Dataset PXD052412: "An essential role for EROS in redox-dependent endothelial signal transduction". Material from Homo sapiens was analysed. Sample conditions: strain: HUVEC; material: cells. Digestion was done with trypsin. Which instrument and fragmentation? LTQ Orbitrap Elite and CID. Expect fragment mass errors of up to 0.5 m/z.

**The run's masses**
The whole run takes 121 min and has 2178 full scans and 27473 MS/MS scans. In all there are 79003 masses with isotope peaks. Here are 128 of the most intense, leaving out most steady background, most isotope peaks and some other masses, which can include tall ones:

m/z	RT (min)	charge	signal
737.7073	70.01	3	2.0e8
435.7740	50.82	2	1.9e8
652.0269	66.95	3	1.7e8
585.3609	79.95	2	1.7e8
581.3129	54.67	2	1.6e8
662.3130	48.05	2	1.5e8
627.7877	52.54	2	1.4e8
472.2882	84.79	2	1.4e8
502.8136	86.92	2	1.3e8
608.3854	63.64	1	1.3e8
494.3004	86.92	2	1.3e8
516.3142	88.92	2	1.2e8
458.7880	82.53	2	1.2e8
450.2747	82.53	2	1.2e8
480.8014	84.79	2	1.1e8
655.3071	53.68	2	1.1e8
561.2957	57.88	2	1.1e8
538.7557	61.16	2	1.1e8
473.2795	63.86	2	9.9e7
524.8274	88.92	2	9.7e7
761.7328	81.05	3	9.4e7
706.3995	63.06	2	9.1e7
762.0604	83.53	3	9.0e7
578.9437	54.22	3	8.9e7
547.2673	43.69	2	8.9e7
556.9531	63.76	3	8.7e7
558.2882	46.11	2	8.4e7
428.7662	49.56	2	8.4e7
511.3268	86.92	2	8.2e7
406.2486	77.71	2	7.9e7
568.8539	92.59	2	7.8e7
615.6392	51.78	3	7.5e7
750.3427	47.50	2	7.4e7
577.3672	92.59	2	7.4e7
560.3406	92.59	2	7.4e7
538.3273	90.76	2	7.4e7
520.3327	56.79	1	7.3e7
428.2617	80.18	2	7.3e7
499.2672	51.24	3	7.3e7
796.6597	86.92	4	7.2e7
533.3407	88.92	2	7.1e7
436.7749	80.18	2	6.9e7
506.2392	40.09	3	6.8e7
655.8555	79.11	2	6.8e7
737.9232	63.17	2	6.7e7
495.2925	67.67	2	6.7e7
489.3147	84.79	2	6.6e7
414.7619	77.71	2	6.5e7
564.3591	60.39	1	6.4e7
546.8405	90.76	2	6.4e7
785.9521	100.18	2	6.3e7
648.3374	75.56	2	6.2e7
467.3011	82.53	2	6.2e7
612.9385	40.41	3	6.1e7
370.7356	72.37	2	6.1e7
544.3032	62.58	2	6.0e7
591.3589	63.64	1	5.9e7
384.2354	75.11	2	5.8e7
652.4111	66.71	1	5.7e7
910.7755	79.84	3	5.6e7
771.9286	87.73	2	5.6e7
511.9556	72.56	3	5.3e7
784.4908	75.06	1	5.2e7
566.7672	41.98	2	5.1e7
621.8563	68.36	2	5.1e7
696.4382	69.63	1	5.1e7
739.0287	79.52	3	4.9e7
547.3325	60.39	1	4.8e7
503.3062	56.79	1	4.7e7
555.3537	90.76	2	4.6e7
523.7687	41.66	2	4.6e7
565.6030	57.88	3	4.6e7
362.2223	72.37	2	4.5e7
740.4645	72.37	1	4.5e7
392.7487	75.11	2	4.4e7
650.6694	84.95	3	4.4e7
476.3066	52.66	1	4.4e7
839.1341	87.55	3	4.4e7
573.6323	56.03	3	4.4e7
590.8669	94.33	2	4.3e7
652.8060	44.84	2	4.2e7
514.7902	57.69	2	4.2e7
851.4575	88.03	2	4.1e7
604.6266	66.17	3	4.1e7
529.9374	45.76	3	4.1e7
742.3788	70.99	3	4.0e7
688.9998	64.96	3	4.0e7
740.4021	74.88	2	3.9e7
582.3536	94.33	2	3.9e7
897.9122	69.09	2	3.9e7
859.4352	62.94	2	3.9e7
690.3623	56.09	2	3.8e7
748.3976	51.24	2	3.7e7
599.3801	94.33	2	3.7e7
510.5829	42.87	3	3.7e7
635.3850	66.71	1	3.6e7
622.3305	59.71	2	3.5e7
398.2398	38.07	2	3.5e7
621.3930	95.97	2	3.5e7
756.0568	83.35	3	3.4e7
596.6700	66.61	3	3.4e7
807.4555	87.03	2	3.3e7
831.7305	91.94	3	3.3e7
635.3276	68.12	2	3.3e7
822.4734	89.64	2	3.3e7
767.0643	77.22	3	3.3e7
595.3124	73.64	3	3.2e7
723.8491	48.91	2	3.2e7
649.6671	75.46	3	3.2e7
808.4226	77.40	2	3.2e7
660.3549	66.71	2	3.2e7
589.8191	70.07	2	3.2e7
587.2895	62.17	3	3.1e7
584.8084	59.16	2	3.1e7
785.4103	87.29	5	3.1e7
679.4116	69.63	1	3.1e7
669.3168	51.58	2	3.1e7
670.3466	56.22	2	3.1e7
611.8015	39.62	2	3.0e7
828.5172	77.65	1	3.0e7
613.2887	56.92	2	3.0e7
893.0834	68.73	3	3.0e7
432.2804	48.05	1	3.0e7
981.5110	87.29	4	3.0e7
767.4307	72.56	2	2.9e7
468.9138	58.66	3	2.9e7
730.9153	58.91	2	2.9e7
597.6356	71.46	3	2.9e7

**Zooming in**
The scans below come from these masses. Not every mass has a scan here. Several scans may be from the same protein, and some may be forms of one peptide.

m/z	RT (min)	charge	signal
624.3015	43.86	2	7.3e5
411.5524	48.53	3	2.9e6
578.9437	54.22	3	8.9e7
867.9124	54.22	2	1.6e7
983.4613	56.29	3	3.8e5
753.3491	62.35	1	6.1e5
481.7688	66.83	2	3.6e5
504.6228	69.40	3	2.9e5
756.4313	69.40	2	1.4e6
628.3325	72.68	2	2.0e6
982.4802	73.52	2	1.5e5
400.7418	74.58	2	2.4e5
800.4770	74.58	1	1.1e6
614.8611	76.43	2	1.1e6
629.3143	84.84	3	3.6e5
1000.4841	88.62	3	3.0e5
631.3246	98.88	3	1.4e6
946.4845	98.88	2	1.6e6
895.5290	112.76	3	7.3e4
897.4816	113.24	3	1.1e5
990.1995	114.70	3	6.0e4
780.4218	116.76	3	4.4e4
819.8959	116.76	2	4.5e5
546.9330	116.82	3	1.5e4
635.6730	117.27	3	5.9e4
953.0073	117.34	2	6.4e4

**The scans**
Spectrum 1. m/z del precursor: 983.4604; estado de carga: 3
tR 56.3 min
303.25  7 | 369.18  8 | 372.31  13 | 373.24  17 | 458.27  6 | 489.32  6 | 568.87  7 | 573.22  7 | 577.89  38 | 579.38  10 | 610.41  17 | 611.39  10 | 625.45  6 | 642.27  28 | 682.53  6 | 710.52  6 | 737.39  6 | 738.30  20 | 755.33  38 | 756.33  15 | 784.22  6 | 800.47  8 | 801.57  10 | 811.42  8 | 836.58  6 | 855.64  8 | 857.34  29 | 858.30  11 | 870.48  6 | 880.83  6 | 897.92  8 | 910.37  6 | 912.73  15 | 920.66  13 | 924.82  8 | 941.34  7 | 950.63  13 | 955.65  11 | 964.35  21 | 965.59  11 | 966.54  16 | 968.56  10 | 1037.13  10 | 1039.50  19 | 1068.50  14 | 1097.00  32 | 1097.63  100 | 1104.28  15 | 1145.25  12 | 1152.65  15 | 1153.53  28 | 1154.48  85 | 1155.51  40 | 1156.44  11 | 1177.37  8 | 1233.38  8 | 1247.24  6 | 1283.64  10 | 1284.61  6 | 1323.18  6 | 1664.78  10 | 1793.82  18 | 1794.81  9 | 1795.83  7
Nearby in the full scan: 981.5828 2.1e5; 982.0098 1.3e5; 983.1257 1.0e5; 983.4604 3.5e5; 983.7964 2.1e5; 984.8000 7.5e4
Fragment ions: {"y3": 303.25, "b3-NH3": 369.18, "y12++": 577.89, "b6": 642.27, "b7-H2O": 737.39, "b7-NH3": 738.30, "b7": 755.33, "y8": 800.47, "y16-H2O++": 811.42, "y9": 857.34, "y9 iso1": 858.30, "y18++": 912.73, "y19++": 941.34, "b21-H2O++": 1037.13, "y23++": 1097.00, "y24++": 1153.53, "y12": 1154.48, "y12 iso1": 1155.51, "y13": 1283.64, "y13 iso1": 1284.61, "b27++": 1323.18, "b17": 1664.78, "b18": 1793.82, "b18 iso1": 1794.81}
Ranked matches: {"QEQAGQLPTGGGPSQEVEPAEGPEEAAAGR at M+1": 0.85, "none of these": 0.15}
From: Piezo-type mechanosensitive ion channel component 1 (PIEZO1, Q92508)

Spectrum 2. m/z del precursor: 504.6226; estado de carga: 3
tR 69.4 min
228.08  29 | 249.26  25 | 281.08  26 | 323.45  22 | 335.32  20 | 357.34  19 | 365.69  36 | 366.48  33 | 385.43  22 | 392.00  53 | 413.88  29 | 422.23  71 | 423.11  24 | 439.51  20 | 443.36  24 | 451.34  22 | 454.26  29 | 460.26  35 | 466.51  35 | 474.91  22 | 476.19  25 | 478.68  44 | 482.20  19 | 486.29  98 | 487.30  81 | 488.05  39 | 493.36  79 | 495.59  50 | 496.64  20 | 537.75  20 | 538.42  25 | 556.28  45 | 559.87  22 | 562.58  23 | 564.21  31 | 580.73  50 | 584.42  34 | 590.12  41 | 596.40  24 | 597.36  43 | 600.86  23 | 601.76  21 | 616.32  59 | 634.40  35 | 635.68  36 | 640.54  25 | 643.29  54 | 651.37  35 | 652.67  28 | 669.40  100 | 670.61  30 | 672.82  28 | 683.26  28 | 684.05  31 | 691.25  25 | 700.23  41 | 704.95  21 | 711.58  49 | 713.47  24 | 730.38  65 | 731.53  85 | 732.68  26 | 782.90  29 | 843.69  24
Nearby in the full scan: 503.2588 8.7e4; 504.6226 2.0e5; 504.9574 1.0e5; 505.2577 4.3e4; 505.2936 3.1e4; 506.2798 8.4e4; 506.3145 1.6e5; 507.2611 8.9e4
Fragment ions: {"b2": 228.08, "b6++": 335.32, "y6++": 365.69, "b7++": 392.00, "y7++": 422.23, "b4": 443.36, "y8++": 478.68, "b5": 556.28, "y5": 616.32, "y11++": 643.29, "b6": 669.40, "b12++": 683.26, "y6": 730.38}
Ranked matches: {"NLNTLLLNNNQIK": 0.99}
From: Peroxidasin homolog (PXDN, Q92626)

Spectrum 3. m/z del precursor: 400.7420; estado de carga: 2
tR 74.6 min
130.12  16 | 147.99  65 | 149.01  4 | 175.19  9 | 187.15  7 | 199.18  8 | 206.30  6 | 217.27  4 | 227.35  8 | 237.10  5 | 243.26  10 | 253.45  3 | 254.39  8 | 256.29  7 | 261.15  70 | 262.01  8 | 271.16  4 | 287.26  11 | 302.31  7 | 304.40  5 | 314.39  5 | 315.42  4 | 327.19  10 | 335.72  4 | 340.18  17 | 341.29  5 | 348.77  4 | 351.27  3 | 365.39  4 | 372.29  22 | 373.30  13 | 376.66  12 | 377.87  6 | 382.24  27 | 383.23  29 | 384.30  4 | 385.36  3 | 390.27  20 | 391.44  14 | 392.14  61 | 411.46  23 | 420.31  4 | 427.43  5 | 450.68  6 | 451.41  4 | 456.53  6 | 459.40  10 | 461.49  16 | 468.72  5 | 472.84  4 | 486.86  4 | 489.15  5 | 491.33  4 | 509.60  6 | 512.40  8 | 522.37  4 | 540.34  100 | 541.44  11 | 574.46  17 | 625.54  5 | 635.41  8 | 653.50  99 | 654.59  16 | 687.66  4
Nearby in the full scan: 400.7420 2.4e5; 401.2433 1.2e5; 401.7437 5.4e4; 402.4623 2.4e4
Fragment ions: {"y1-H2O": 130.12, "y1": 147.99, "a2": 199.18, "b2": 227.35, "y2-H2O": 243.26, "y2": 261.15, "b3": 340.18, "y3-H2O": 372.29, "y3": 390.27, "parent-H2O++": 392.14, "b4": 411.46, "y4": 461.49, "b5-H2O": 522.37, "b5": 540.34, "b5 iso1": 541.44, "y5": 574.46, "b6-H2O": 635.41, "b6": 653.50, "b6 iso1": 654.59}
Ranked matches: {"ILLAELE": 0.98}
From: Vimentin (VIM, P08670) (or a close relative)

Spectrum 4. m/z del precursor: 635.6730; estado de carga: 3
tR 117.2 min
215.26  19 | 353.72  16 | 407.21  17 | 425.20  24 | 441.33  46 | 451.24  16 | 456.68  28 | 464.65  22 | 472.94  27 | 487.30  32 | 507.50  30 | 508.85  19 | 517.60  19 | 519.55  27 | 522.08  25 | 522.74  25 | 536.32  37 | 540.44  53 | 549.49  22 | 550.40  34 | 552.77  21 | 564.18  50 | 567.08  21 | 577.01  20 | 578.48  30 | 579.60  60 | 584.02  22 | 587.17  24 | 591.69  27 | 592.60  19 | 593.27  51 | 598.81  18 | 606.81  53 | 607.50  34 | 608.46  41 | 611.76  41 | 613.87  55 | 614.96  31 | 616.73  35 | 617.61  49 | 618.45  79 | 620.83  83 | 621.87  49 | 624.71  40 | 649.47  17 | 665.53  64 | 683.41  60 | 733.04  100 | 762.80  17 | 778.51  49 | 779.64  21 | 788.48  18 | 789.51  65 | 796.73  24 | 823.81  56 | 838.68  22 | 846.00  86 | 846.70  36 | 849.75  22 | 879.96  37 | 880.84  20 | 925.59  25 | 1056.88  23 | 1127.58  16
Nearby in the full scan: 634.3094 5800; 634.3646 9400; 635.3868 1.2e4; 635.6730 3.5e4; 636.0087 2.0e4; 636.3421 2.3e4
Fragment ions: {"b2": 215.26, "y3": 407.21, "b4": 441.33, "y4": 536.32, "b5": 540.44, "b11++": 564.18, "y10++": 584.02, "b12++": 620.83, "y5": 665.53, "y12++": 683.41, "y13++": 733.04, "y6": 778.51, "y6 iso1": 779.64, "y14++": 789.51, "b15++": 823.81, "y15++": 846.00, "b16++": 879.96, "b9": 925.59, "b11": 1127.58}
Ranked matches: {"DVLLVAQGEMALEEFLK": 0.99}
From: Cytoplasmic dynein 1 heavy chain 1 (DYNC1H1, Q14204)

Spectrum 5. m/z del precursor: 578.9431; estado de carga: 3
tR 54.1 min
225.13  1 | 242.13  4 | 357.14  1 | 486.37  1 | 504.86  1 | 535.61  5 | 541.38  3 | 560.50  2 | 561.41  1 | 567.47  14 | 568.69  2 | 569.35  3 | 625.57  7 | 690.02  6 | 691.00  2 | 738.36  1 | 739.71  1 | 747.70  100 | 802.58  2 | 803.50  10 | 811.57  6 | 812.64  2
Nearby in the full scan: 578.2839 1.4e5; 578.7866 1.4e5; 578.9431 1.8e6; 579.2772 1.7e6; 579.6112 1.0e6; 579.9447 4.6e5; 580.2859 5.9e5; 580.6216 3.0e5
Fragment ions: {"b2": 242.13, "y13+++": 541.38, "y10++": 625.57, "y11++": 690.02, "y12++": 747.70, "y13++": 811.57}
Ranked matches: {"LQDEIQNMKEEMAR": 0.90}
From: Vimentin (VIM, P08670)

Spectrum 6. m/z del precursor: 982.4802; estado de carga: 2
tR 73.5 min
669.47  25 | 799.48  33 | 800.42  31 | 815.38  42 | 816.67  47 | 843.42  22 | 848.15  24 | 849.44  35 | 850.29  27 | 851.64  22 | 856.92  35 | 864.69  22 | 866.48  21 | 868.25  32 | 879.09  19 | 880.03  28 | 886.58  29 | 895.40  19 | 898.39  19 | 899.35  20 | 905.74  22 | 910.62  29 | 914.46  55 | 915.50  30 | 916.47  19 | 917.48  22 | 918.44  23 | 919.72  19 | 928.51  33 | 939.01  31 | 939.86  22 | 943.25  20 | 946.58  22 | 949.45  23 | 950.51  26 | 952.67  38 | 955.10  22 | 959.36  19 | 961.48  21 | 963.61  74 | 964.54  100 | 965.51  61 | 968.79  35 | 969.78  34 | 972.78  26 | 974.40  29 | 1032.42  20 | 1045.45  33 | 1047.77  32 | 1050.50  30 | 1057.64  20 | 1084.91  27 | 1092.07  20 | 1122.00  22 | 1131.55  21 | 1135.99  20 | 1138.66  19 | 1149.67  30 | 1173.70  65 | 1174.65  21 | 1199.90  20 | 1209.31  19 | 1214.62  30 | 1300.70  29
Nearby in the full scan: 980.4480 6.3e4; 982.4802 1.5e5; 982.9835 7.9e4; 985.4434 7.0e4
Fragment ions: -
Ranked matches: no peptide assigned

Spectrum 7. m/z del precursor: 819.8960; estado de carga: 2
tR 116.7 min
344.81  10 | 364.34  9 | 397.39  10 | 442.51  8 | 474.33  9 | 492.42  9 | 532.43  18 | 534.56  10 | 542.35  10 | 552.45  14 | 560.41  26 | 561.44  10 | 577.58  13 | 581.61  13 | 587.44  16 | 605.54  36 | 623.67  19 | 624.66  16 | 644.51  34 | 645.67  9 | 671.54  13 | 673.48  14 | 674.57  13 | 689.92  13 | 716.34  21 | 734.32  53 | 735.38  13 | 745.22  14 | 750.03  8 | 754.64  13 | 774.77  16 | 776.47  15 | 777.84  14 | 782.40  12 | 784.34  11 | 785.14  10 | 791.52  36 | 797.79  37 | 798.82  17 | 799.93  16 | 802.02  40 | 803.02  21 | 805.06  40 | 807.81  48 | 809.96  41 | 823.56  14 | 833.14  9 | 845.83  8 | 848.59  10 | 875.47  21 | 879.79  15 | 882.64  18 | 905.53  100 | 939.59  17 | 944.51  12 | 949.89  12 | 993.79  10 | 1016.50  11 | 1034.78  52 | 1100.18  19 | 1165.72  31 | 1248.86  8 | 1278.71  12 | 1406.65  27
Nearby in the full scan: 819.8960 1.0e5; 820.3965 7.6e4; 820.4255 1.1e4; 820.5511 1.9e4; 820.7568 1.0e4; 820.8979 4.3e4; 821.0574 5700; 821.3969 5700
Fragment ions: {"b4-H2O or y4": 474.33, "b4": 492.42, "a5": 577.58, "b5-H2O or y5-H2O": 587.44, "y5 or b5": 605.54, "b6": 734.32, "b6 iso1": 735.38, "y6": 791.52, "b7": 848.59, "y7": 905.53, "y8": 1034.78, "b9": 1165.72, "y10": 1248.86, "b10": 1278.71, "b11": 1406.65}
Ranked matches: {"DFQTLENWMLQTL": 0.99}
From: Thioredoxin domain-containing protein 5 (TXNDC5, Q8NBS9)

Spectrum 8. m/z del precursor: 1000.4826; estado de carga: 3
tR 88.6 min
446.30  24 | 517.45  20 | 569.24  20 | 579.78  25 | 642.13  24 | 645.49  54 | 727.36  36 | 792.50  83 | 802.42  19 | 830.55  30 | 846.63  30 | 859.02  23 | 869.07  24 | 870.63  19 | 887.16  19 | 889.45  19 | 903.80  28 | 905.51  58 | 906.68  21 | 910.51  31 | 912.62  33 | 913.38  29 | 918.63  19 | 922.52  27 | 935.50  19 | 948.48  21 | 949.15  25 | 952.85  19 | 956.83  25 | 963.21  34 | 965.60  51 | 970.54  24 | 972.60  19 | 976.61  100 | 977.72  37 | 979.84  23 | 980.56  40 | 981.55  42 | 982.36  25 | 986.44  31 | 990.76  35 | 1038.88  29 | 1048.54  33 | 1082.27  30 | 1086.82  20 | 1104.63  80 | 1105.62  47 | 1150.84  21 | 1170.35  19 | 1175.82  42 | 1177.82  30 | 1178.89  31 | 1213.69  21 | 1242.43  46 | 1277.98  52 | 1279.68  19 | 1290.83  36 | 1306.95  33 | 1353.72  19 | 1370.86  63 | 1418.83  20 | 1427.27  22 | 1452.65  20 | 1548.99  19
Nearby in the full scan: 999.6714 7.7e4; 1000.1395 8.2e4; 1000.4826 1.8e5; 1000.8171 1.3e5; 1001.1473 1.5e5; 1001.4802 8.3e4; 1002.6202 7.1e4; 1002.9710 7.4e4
Fragment ions: {"y4": 446.30, "y5": 517.45, "y6": 645.49, "y7": 792.50, "b16-H2O++": 846.63, "y8": 905.51, "y8 iso1": 906.68, "b9": 910.51, "b18++": 948.48, "y9": 976.61, "y9 iso1": 977.72, "y10": 1104.63, "y10 iso1": 1105.62, "y11": 1175.82, "b23++": 1242.43, "b24++": 1277.98, "y12": 1290.83, "b13": 1353.72, "b26++": 1370.86, "y13": 1418.83, "b27++": 1427.27, "b14": 1452.65}
Ranked matches: {"ANRDPDAGIDEAQVEQDAQALFQAGELK": 0.99}
From: Annexin A5 (ANXA5, P08758)

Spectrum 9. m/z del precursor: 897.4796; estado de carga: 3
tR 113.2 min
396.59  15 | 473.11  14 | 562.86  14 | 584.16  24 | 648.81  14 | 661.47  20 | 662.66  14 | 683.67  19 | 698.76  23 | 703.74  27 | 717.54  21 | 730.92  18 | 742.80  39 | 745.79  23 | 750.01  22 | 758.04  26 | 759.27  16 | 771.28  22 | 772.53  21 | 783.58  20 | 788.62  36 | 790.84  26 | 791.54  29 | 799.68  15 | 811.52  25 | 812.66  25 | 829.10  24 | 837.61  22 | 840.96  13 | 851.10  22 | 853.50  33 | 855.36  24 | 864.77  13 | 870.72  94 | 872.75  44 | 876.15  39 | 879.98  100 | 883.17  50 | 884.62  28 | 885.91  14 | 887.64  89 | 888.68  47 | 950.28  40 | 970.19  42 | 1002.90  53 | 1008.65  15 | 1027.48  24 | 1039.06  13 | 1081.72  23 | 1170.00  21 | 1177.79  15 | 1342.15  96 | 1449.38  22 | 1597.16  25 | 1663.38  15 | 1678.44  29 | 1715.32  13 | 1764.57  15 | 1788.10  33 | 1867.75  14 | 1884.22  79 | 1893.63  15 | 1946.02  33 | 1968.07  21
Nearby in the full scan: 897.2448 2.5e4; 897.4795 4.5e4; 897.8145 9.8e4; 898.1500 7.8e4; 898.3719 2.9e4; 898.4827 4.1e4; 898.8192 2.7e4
Fragment ions: {"b15++": 648.81, "y15++": 698.76, "b8": 742.80, "y17++": 783.58, "y9": 872.75, "b10": 884.62, "b12-H2O": 1008.65, "y25++": 1081.72}
Ranked matches: {"LCVGRAAAAAAAVAVPLAGGQEGSPGGGRR": 0.90}
From: RNA polymerase-associated protein RTF1 homolog (RTF1, Q92541)

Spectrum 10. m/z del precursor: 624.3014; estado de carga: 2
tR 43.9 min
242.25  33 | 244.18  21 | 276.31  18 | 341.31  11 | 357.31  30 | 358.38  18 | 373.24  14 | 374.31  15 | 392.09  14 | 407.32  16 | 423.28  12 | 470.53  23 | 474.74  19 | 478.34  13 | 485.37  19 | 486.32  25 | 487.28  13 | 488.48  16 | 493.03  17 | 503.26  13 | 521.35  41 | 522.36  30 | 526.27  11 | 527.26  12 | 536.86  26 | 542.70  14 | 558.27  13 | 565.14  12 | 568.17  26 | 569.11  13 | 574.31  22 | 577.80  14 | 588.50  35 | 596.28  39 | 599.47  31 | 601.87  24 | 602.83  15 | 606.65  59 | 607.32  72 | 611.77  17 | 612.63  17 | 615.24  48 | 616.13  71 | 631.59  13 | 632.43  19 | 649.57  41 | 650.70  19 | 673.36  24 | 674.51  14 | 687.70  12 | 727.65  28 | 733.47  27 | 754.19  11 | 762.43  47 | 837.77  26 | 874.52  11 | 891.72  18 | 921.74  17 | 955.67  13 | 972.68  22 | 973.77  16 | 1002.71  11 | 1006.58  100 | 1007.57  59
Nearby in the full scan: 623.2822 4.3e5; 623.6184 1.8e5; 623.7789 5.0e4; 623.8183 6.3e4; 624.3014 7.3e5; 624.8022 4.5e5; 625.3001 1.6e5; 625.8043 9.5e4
Fragment ions: {"b2": 242.25, "y2": 276.31, "b3": 357.31, "y3": 407.32, "b4": 486.32, "y4": 521.35, "b5": 599.47, "parent-H2O++": 615.24, "y5-NH3": 632.43, "y5": 649.57, "y5 iso1": 650.70, "y6": 762.43, "y7-NH3": 874.52, "b8": 972.68, "b8 iso1": 973.77, "y8": 1006.58, "y8 iso1": 1007.57}
Ranked matches: {"LQDEIQNMKE": 0.99}
From: Vimentin (VIM, P08670)

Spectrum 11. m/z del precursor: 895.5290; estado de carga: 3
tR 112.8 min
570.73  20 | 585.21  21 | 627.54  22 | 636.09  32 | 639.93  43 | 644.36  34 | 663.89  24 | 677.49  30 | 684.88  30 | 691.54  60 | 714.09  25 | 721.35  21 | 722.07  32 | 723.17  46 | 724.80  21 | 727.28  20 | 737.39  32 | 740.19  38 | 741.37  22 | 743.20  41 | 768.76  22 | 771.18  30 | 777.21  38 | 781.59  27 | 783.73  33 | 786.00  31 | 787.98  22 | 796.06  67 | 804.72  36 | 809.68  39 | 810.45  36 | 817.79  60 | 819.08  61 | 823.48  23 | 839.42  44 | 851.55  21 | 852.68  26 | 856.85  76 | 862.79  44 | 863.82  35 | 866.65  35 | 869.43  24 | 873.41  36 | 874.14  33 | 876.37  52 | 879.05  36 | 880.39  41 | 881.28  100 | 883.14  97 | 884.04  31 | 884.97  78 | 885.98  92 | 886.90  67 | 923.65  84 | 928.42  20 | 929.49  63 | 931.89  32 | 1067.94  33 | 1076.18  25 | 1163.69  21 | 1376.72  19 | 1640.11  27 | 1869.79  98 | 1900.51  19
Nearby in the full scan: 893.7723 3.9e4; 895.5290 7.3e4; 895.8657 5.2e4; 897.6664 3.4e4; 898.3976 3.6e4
Fragment ions: {"y8": 923.65, "y22-H2O++": 1163.69}
Ranked matches: {"LGLGISSGTVPIPRQITALSSYVVKK": 0.90}
From: E3 ubiquitin-protein ligase HERC2 (HERC2, O95714)

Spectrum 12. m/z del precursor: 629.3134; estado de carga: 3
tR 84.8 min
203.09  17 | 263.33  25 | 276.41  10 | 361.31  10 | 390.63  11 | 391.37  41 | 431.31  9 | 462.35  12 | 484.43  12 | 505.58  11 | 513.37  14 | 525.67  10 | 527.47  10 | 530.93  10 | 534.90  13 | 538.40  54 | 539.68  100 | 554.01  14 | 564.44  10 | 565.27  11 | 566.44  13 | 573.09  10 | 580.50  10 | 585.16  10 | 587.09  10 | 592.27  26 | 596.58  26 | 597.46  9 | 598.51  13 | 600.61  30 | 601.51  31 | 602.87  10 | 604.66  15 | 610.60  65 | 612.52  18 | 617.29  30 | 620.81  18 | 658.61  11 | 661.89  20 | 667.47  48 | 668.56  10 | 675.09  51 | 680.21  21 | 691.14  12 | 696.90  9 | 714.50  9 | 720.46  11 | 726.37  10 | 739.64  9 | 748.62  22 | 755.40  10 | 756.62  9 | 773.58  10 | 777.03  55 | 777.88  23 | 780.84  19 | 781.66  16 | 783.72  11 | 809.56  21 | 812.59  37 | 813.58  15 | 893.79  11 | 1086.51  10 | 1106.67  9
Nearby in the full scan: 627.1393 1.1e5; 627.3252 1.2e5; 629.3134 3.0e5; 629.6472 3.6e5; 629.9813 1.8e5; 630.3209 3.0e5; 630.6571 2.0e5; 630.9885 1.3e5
Fragment ions: {"y2": 263.33, "y3": 391.37, "y4": 538.40, "y9++": 539.68, "b10++": 554.01, "b11-H2O++": 601.51, "b11++ or y15+++": 610.60, "y5": 667.47, "y5 iso1": 668.56, "b12++": 675.09, "b6": 680.21, "b13-H2O++": 739.64, "b13++": 748.62, "b7": 809.56, "b14++": 812.59, "y7": 893.79, "b10": 1106.67}
Ranked matches: {"GKDYESEPSLLEFKPF": 0.99}
From: Hedgehog-interacting protein (HHIP, Q96QV1)

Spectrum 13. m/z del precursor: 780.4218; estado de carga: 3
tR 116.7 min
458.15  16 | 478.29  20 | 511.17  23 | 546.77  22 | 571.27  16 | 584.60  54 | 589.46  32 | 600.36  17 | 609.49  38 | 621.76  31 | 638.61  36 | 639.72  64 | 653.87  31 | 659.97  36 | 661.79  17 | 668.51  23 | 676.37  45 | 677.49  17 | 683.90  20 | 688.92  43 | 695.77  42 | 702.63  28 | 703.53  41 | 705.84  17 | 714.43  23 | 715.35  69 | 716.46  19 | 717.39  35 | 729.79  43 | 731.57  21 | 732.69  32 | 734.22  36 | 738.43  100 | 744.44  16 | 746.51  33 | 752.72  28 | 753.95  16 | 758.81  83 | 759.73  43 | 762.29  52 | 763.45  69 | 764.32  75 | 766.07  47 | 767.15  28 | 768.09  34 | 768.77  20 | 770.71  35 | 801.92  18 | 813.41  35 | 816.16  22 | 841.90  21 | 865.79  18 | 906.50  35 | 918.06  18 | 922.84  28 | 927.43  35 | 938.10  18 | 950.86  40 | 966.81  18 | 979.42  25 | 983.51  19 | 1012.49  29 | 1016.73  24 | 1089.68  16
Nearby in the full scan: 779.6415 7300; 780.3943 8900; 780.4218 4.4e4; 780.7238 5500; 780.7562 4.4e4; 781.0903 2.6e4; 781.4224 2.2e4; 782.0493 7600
Fragment ions: {"b5-H2O": 478.29, "y5-H2O": 600.36, "b6": 609.49, "y11++": 621.76, "y6": 715.35, "y6 iso1": 716.46, "b7": 738.43, "y15++": 801.92, "b16++": 813.41, "y16++": 865.79, "y17++": 922.84, "y8": 927.43, "y18++": 979.42, "b10": 983.51}
Ranked matches: {"[Gln->pyro-Glu]-QLASLLEGTSDQSVVIPNLFPK": 0.90}
From: Piezo-type mechanosensitive ion channel component 1 (PIEZO1, Q92508)

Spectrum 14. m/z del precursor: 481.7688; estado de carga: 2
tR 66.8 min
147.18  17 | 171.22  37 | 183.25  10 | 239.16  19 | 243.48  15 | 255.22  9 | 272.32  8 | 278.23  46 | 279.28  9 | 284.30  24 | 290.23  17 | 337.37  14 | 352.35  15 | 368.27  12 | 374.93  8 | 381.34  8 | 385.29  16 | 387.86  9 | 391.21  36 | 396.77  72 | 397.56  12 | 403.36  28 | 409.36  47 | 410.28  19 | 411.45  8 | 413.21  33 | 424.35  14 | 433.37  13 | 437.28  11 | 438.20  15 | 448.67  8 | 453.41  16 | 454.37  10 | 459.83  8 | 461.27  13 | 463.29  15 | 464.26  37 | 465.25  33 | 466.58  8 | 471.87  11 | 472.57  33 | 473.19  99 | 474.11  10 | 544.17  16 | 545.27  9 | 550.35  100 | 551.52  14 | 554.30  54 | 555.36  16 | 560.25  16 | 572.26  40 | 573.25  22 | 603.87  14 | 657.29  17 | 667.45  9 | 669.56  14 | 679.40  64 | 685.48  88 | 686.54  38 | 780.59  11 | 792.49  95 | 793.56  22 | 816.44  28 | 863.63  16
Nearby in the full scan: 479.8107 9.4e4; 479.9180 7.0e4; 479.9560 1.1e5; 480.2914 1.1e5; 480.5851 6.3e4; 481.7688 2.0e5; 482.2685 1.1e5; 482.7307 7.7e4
Fragment ions: {"b2": 171.22, "b3": 284.30, "y2": 290.23, "y3-H2O or a4": 385.29, "y6++": 396.77, "y3": 403.36, "b4": 413.21, "parent-H2O++": 473.19, "y4": 550.35, "y4 iso1": 551.52, "b5": 560.25, "y5": 679.40, "y6": 792.49, "y6 iso1": 793.56, "y7": 863.63}
Ranked matches: {"VALEFLDR": 0.99}
From: Filamin-B (FLNB, O75369) (or a close relative)

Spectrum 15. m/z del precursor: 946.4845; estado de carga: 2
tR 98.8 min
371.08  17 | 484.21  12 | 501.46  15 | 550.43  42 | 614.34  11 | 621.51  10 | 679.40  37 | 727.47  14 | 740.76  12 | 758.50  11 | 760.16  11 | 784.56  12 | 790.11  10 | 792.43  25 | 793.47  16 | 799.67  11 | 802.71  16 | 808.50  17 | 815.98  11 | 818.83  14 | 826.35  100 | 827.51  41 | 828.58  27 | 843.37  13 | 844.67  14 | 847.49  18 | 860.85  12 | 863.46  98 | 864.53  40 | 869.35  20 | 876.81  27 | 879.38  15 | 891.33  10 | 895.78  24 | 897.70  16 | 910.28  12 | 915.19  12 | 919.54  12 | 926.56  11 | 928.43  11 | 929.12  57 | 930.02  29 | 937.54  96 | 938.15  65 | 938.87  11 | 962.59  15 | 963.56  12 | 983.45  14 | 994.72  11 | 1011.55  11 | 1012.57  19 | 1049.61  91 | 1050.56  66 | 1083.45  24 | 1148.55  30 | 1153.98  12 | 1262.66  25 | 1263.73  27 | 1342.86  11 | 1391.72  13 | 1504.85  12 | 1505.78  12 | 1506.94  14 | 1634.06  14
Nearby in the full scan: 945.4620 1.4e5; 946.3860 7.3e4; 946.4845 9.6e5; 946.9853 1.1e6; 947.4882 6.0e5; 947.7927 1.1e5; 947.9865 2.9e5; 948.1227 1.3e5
Against scan 14, the neutral mass is about 929.43 Da heavier. Shared peaks include scan 14's y4, y5, y6 and y7.
Fragment ions: {"b3-NH3": 371.08, "b4-NH3": 484.21, "y4": 550.43, "y5": 679.40, "y6": 792.43, "y6 iso1": 793.47, "b7-NH3": 826.35, "b7-NH3 iso1": 827.51, "b7": 843.37, "y7": 863.46, "y7 iso1": 864.53, "parent-H2O++": 937.54, "y8": 962.59, "b9-H2O": 1011.55, "b9-NH3": 1012.57, "y9": 1049.61, "y9 iso1": 1050.56, "b10-NH3": 1083.45, "y10": 1148.55, "y11": 1262.66, "y12": 1391.72, "y13": 1504.85, "y13 iso1": 1505.78}
Ranked matches: {"QMQLENVSVALEFLDR": 0.99}
From: Filamin-B (FLNB, O75369) (or a close relative)

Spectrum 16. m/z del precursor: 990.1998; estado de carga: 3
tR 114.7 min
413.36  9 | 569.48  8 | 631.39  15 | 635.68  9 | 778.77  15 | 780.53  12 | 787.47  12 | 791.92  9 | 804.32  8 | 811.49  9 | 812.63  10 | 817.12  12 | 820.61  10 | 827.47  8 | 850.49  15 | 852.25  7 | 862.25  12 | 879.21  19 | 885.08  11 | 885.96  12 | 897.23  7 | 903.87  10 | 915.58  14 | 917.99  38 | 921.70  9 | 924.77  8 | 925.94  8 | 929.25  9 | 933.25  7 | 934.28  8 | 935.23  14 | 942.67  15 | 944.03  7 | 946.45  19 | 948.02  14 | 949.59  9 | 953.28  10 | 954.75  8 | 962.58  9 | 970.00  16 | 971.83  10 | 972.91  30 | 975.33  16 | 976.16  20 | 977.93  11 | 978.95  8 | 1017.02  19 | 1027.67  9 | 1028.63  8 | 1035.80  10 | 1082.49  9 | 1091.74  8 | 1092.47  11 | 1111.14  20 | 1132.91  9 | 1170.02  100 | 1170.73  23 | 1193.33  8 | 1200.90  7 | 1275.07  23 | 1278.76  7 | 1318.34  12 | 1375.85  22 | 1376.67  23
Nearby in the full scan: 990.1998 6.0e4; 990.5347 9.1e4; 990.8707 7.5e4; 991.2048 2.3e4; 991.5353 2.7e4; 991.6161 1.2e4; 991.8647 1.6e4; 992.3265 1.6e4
Fragment ions: {"y6": 631.39, "y7": 787.47, "b17++": 811.49, "b8 or b24+++": 812.63, "b25+++": 850.49, "b18++": 885.08, "y8": 915.58, "b19++": 942.67, "b21++": 1027.67, "b22++": 1091.74, "b23++": 1170.02, "y23++": 1193.33, "y11": 1200.90, "b25++": 1275.07, "b26++": 1318.34, "b27++": 1375.85}
Ranked matches: {"TGKPLSVELGPGIMGAIFDGIQRPLSDIS": 0.90}
From: V-type proton ATPase catalytic subunit A (ATP6V1A, P38606)

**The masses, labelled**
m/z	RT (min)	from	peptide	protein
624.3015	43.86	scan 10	LQDEIQNMKE	VIM
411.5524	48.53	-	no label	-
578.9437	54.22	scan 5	LQDEIQNMKEEMAR	VIM
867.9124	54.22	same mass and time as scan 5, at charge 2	LQDEIQNMKEEMAR	VIM
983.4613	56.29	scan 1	QEQAGQLPTGGGPSQEVEPAEGPEEAAAGR at M+1	PIEZO1
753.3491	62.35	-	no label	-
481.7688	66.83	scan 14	VALEFLDR	FLNB (or a close relative)
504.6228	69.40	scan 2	NLNTLLLNNNQIK	PXDN
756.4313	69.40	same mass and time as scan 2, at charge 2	NLNTLLLNNNQIK	PXDN
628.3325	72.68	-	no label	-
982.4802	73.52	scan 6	no label	-
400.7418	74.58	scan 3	ILLAELE	VIM (or a close relative)
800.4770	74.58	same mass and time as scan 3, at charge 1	ILLAELE	VIM (or a close relative)
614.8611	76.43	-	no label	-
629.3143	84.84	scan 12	GKDYESEPSLLEFKPF	HHIP
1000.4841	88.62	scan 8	ANRDPDAGIDEAQVEQDAQALFQAGELK	ANXA5
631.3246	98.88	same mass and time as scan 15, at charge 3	QMQLENVSVALEFLDR	FLNB (or a close relative)
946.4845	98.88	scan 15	QMQLENVSVALEFLDR	FLNB (or a close relative)
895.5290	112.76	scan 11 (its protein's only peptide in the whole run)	LGLGISSGTVPIPRQITALSSYVVKK	HERC2 (rests on one peptide)
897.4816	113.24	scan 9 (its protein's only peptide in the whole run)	LCVGRAAAAAAAVAVPLAGGQEGSPGGGRR	RTF1 (rests on one peptide)
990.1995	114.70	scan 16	TGKPLSVELGPGIMGAIFDGIQRPLSDIS	ATP6V1A
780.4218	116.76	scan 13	[Gln->pyro-Glu]-QLASLLEGTSDQSVVIPNLFPK	PIEZO1
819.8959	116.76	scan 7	DFQTLENWMLQTL	TXNDC5
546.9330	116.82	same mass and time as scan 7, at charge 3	DFQTLENWMLQTL	TXNDC5
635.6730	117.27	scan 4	DVLLVAQGEMALEEFLK	DYNC1H1
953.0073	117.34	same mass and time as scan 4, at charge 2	DVLLVAQGEMALEEFLK	DYNC1H1

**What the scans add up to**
- Scans 1 and 13: 2 peptides of Piezo-type mechanosensitive ion channel component 1 (PIEZO1, Q92508). These scans cover residues 1471-1500 and 2337-2358 of its 2521 residues.
- Scans 3, 5 and 10: 3 peptides of Vimentin (VIM, P08670). These scans cover residues 130-136 and 365-378 of its 466 residues. 1 of the peptides could also come from a close relative.
- Scans 14 and 15: 2 peptides of Filamin-B (FLNB, O75369). These scans cover residues 74-89 of its 2602 residues. Each could also come from a close relative.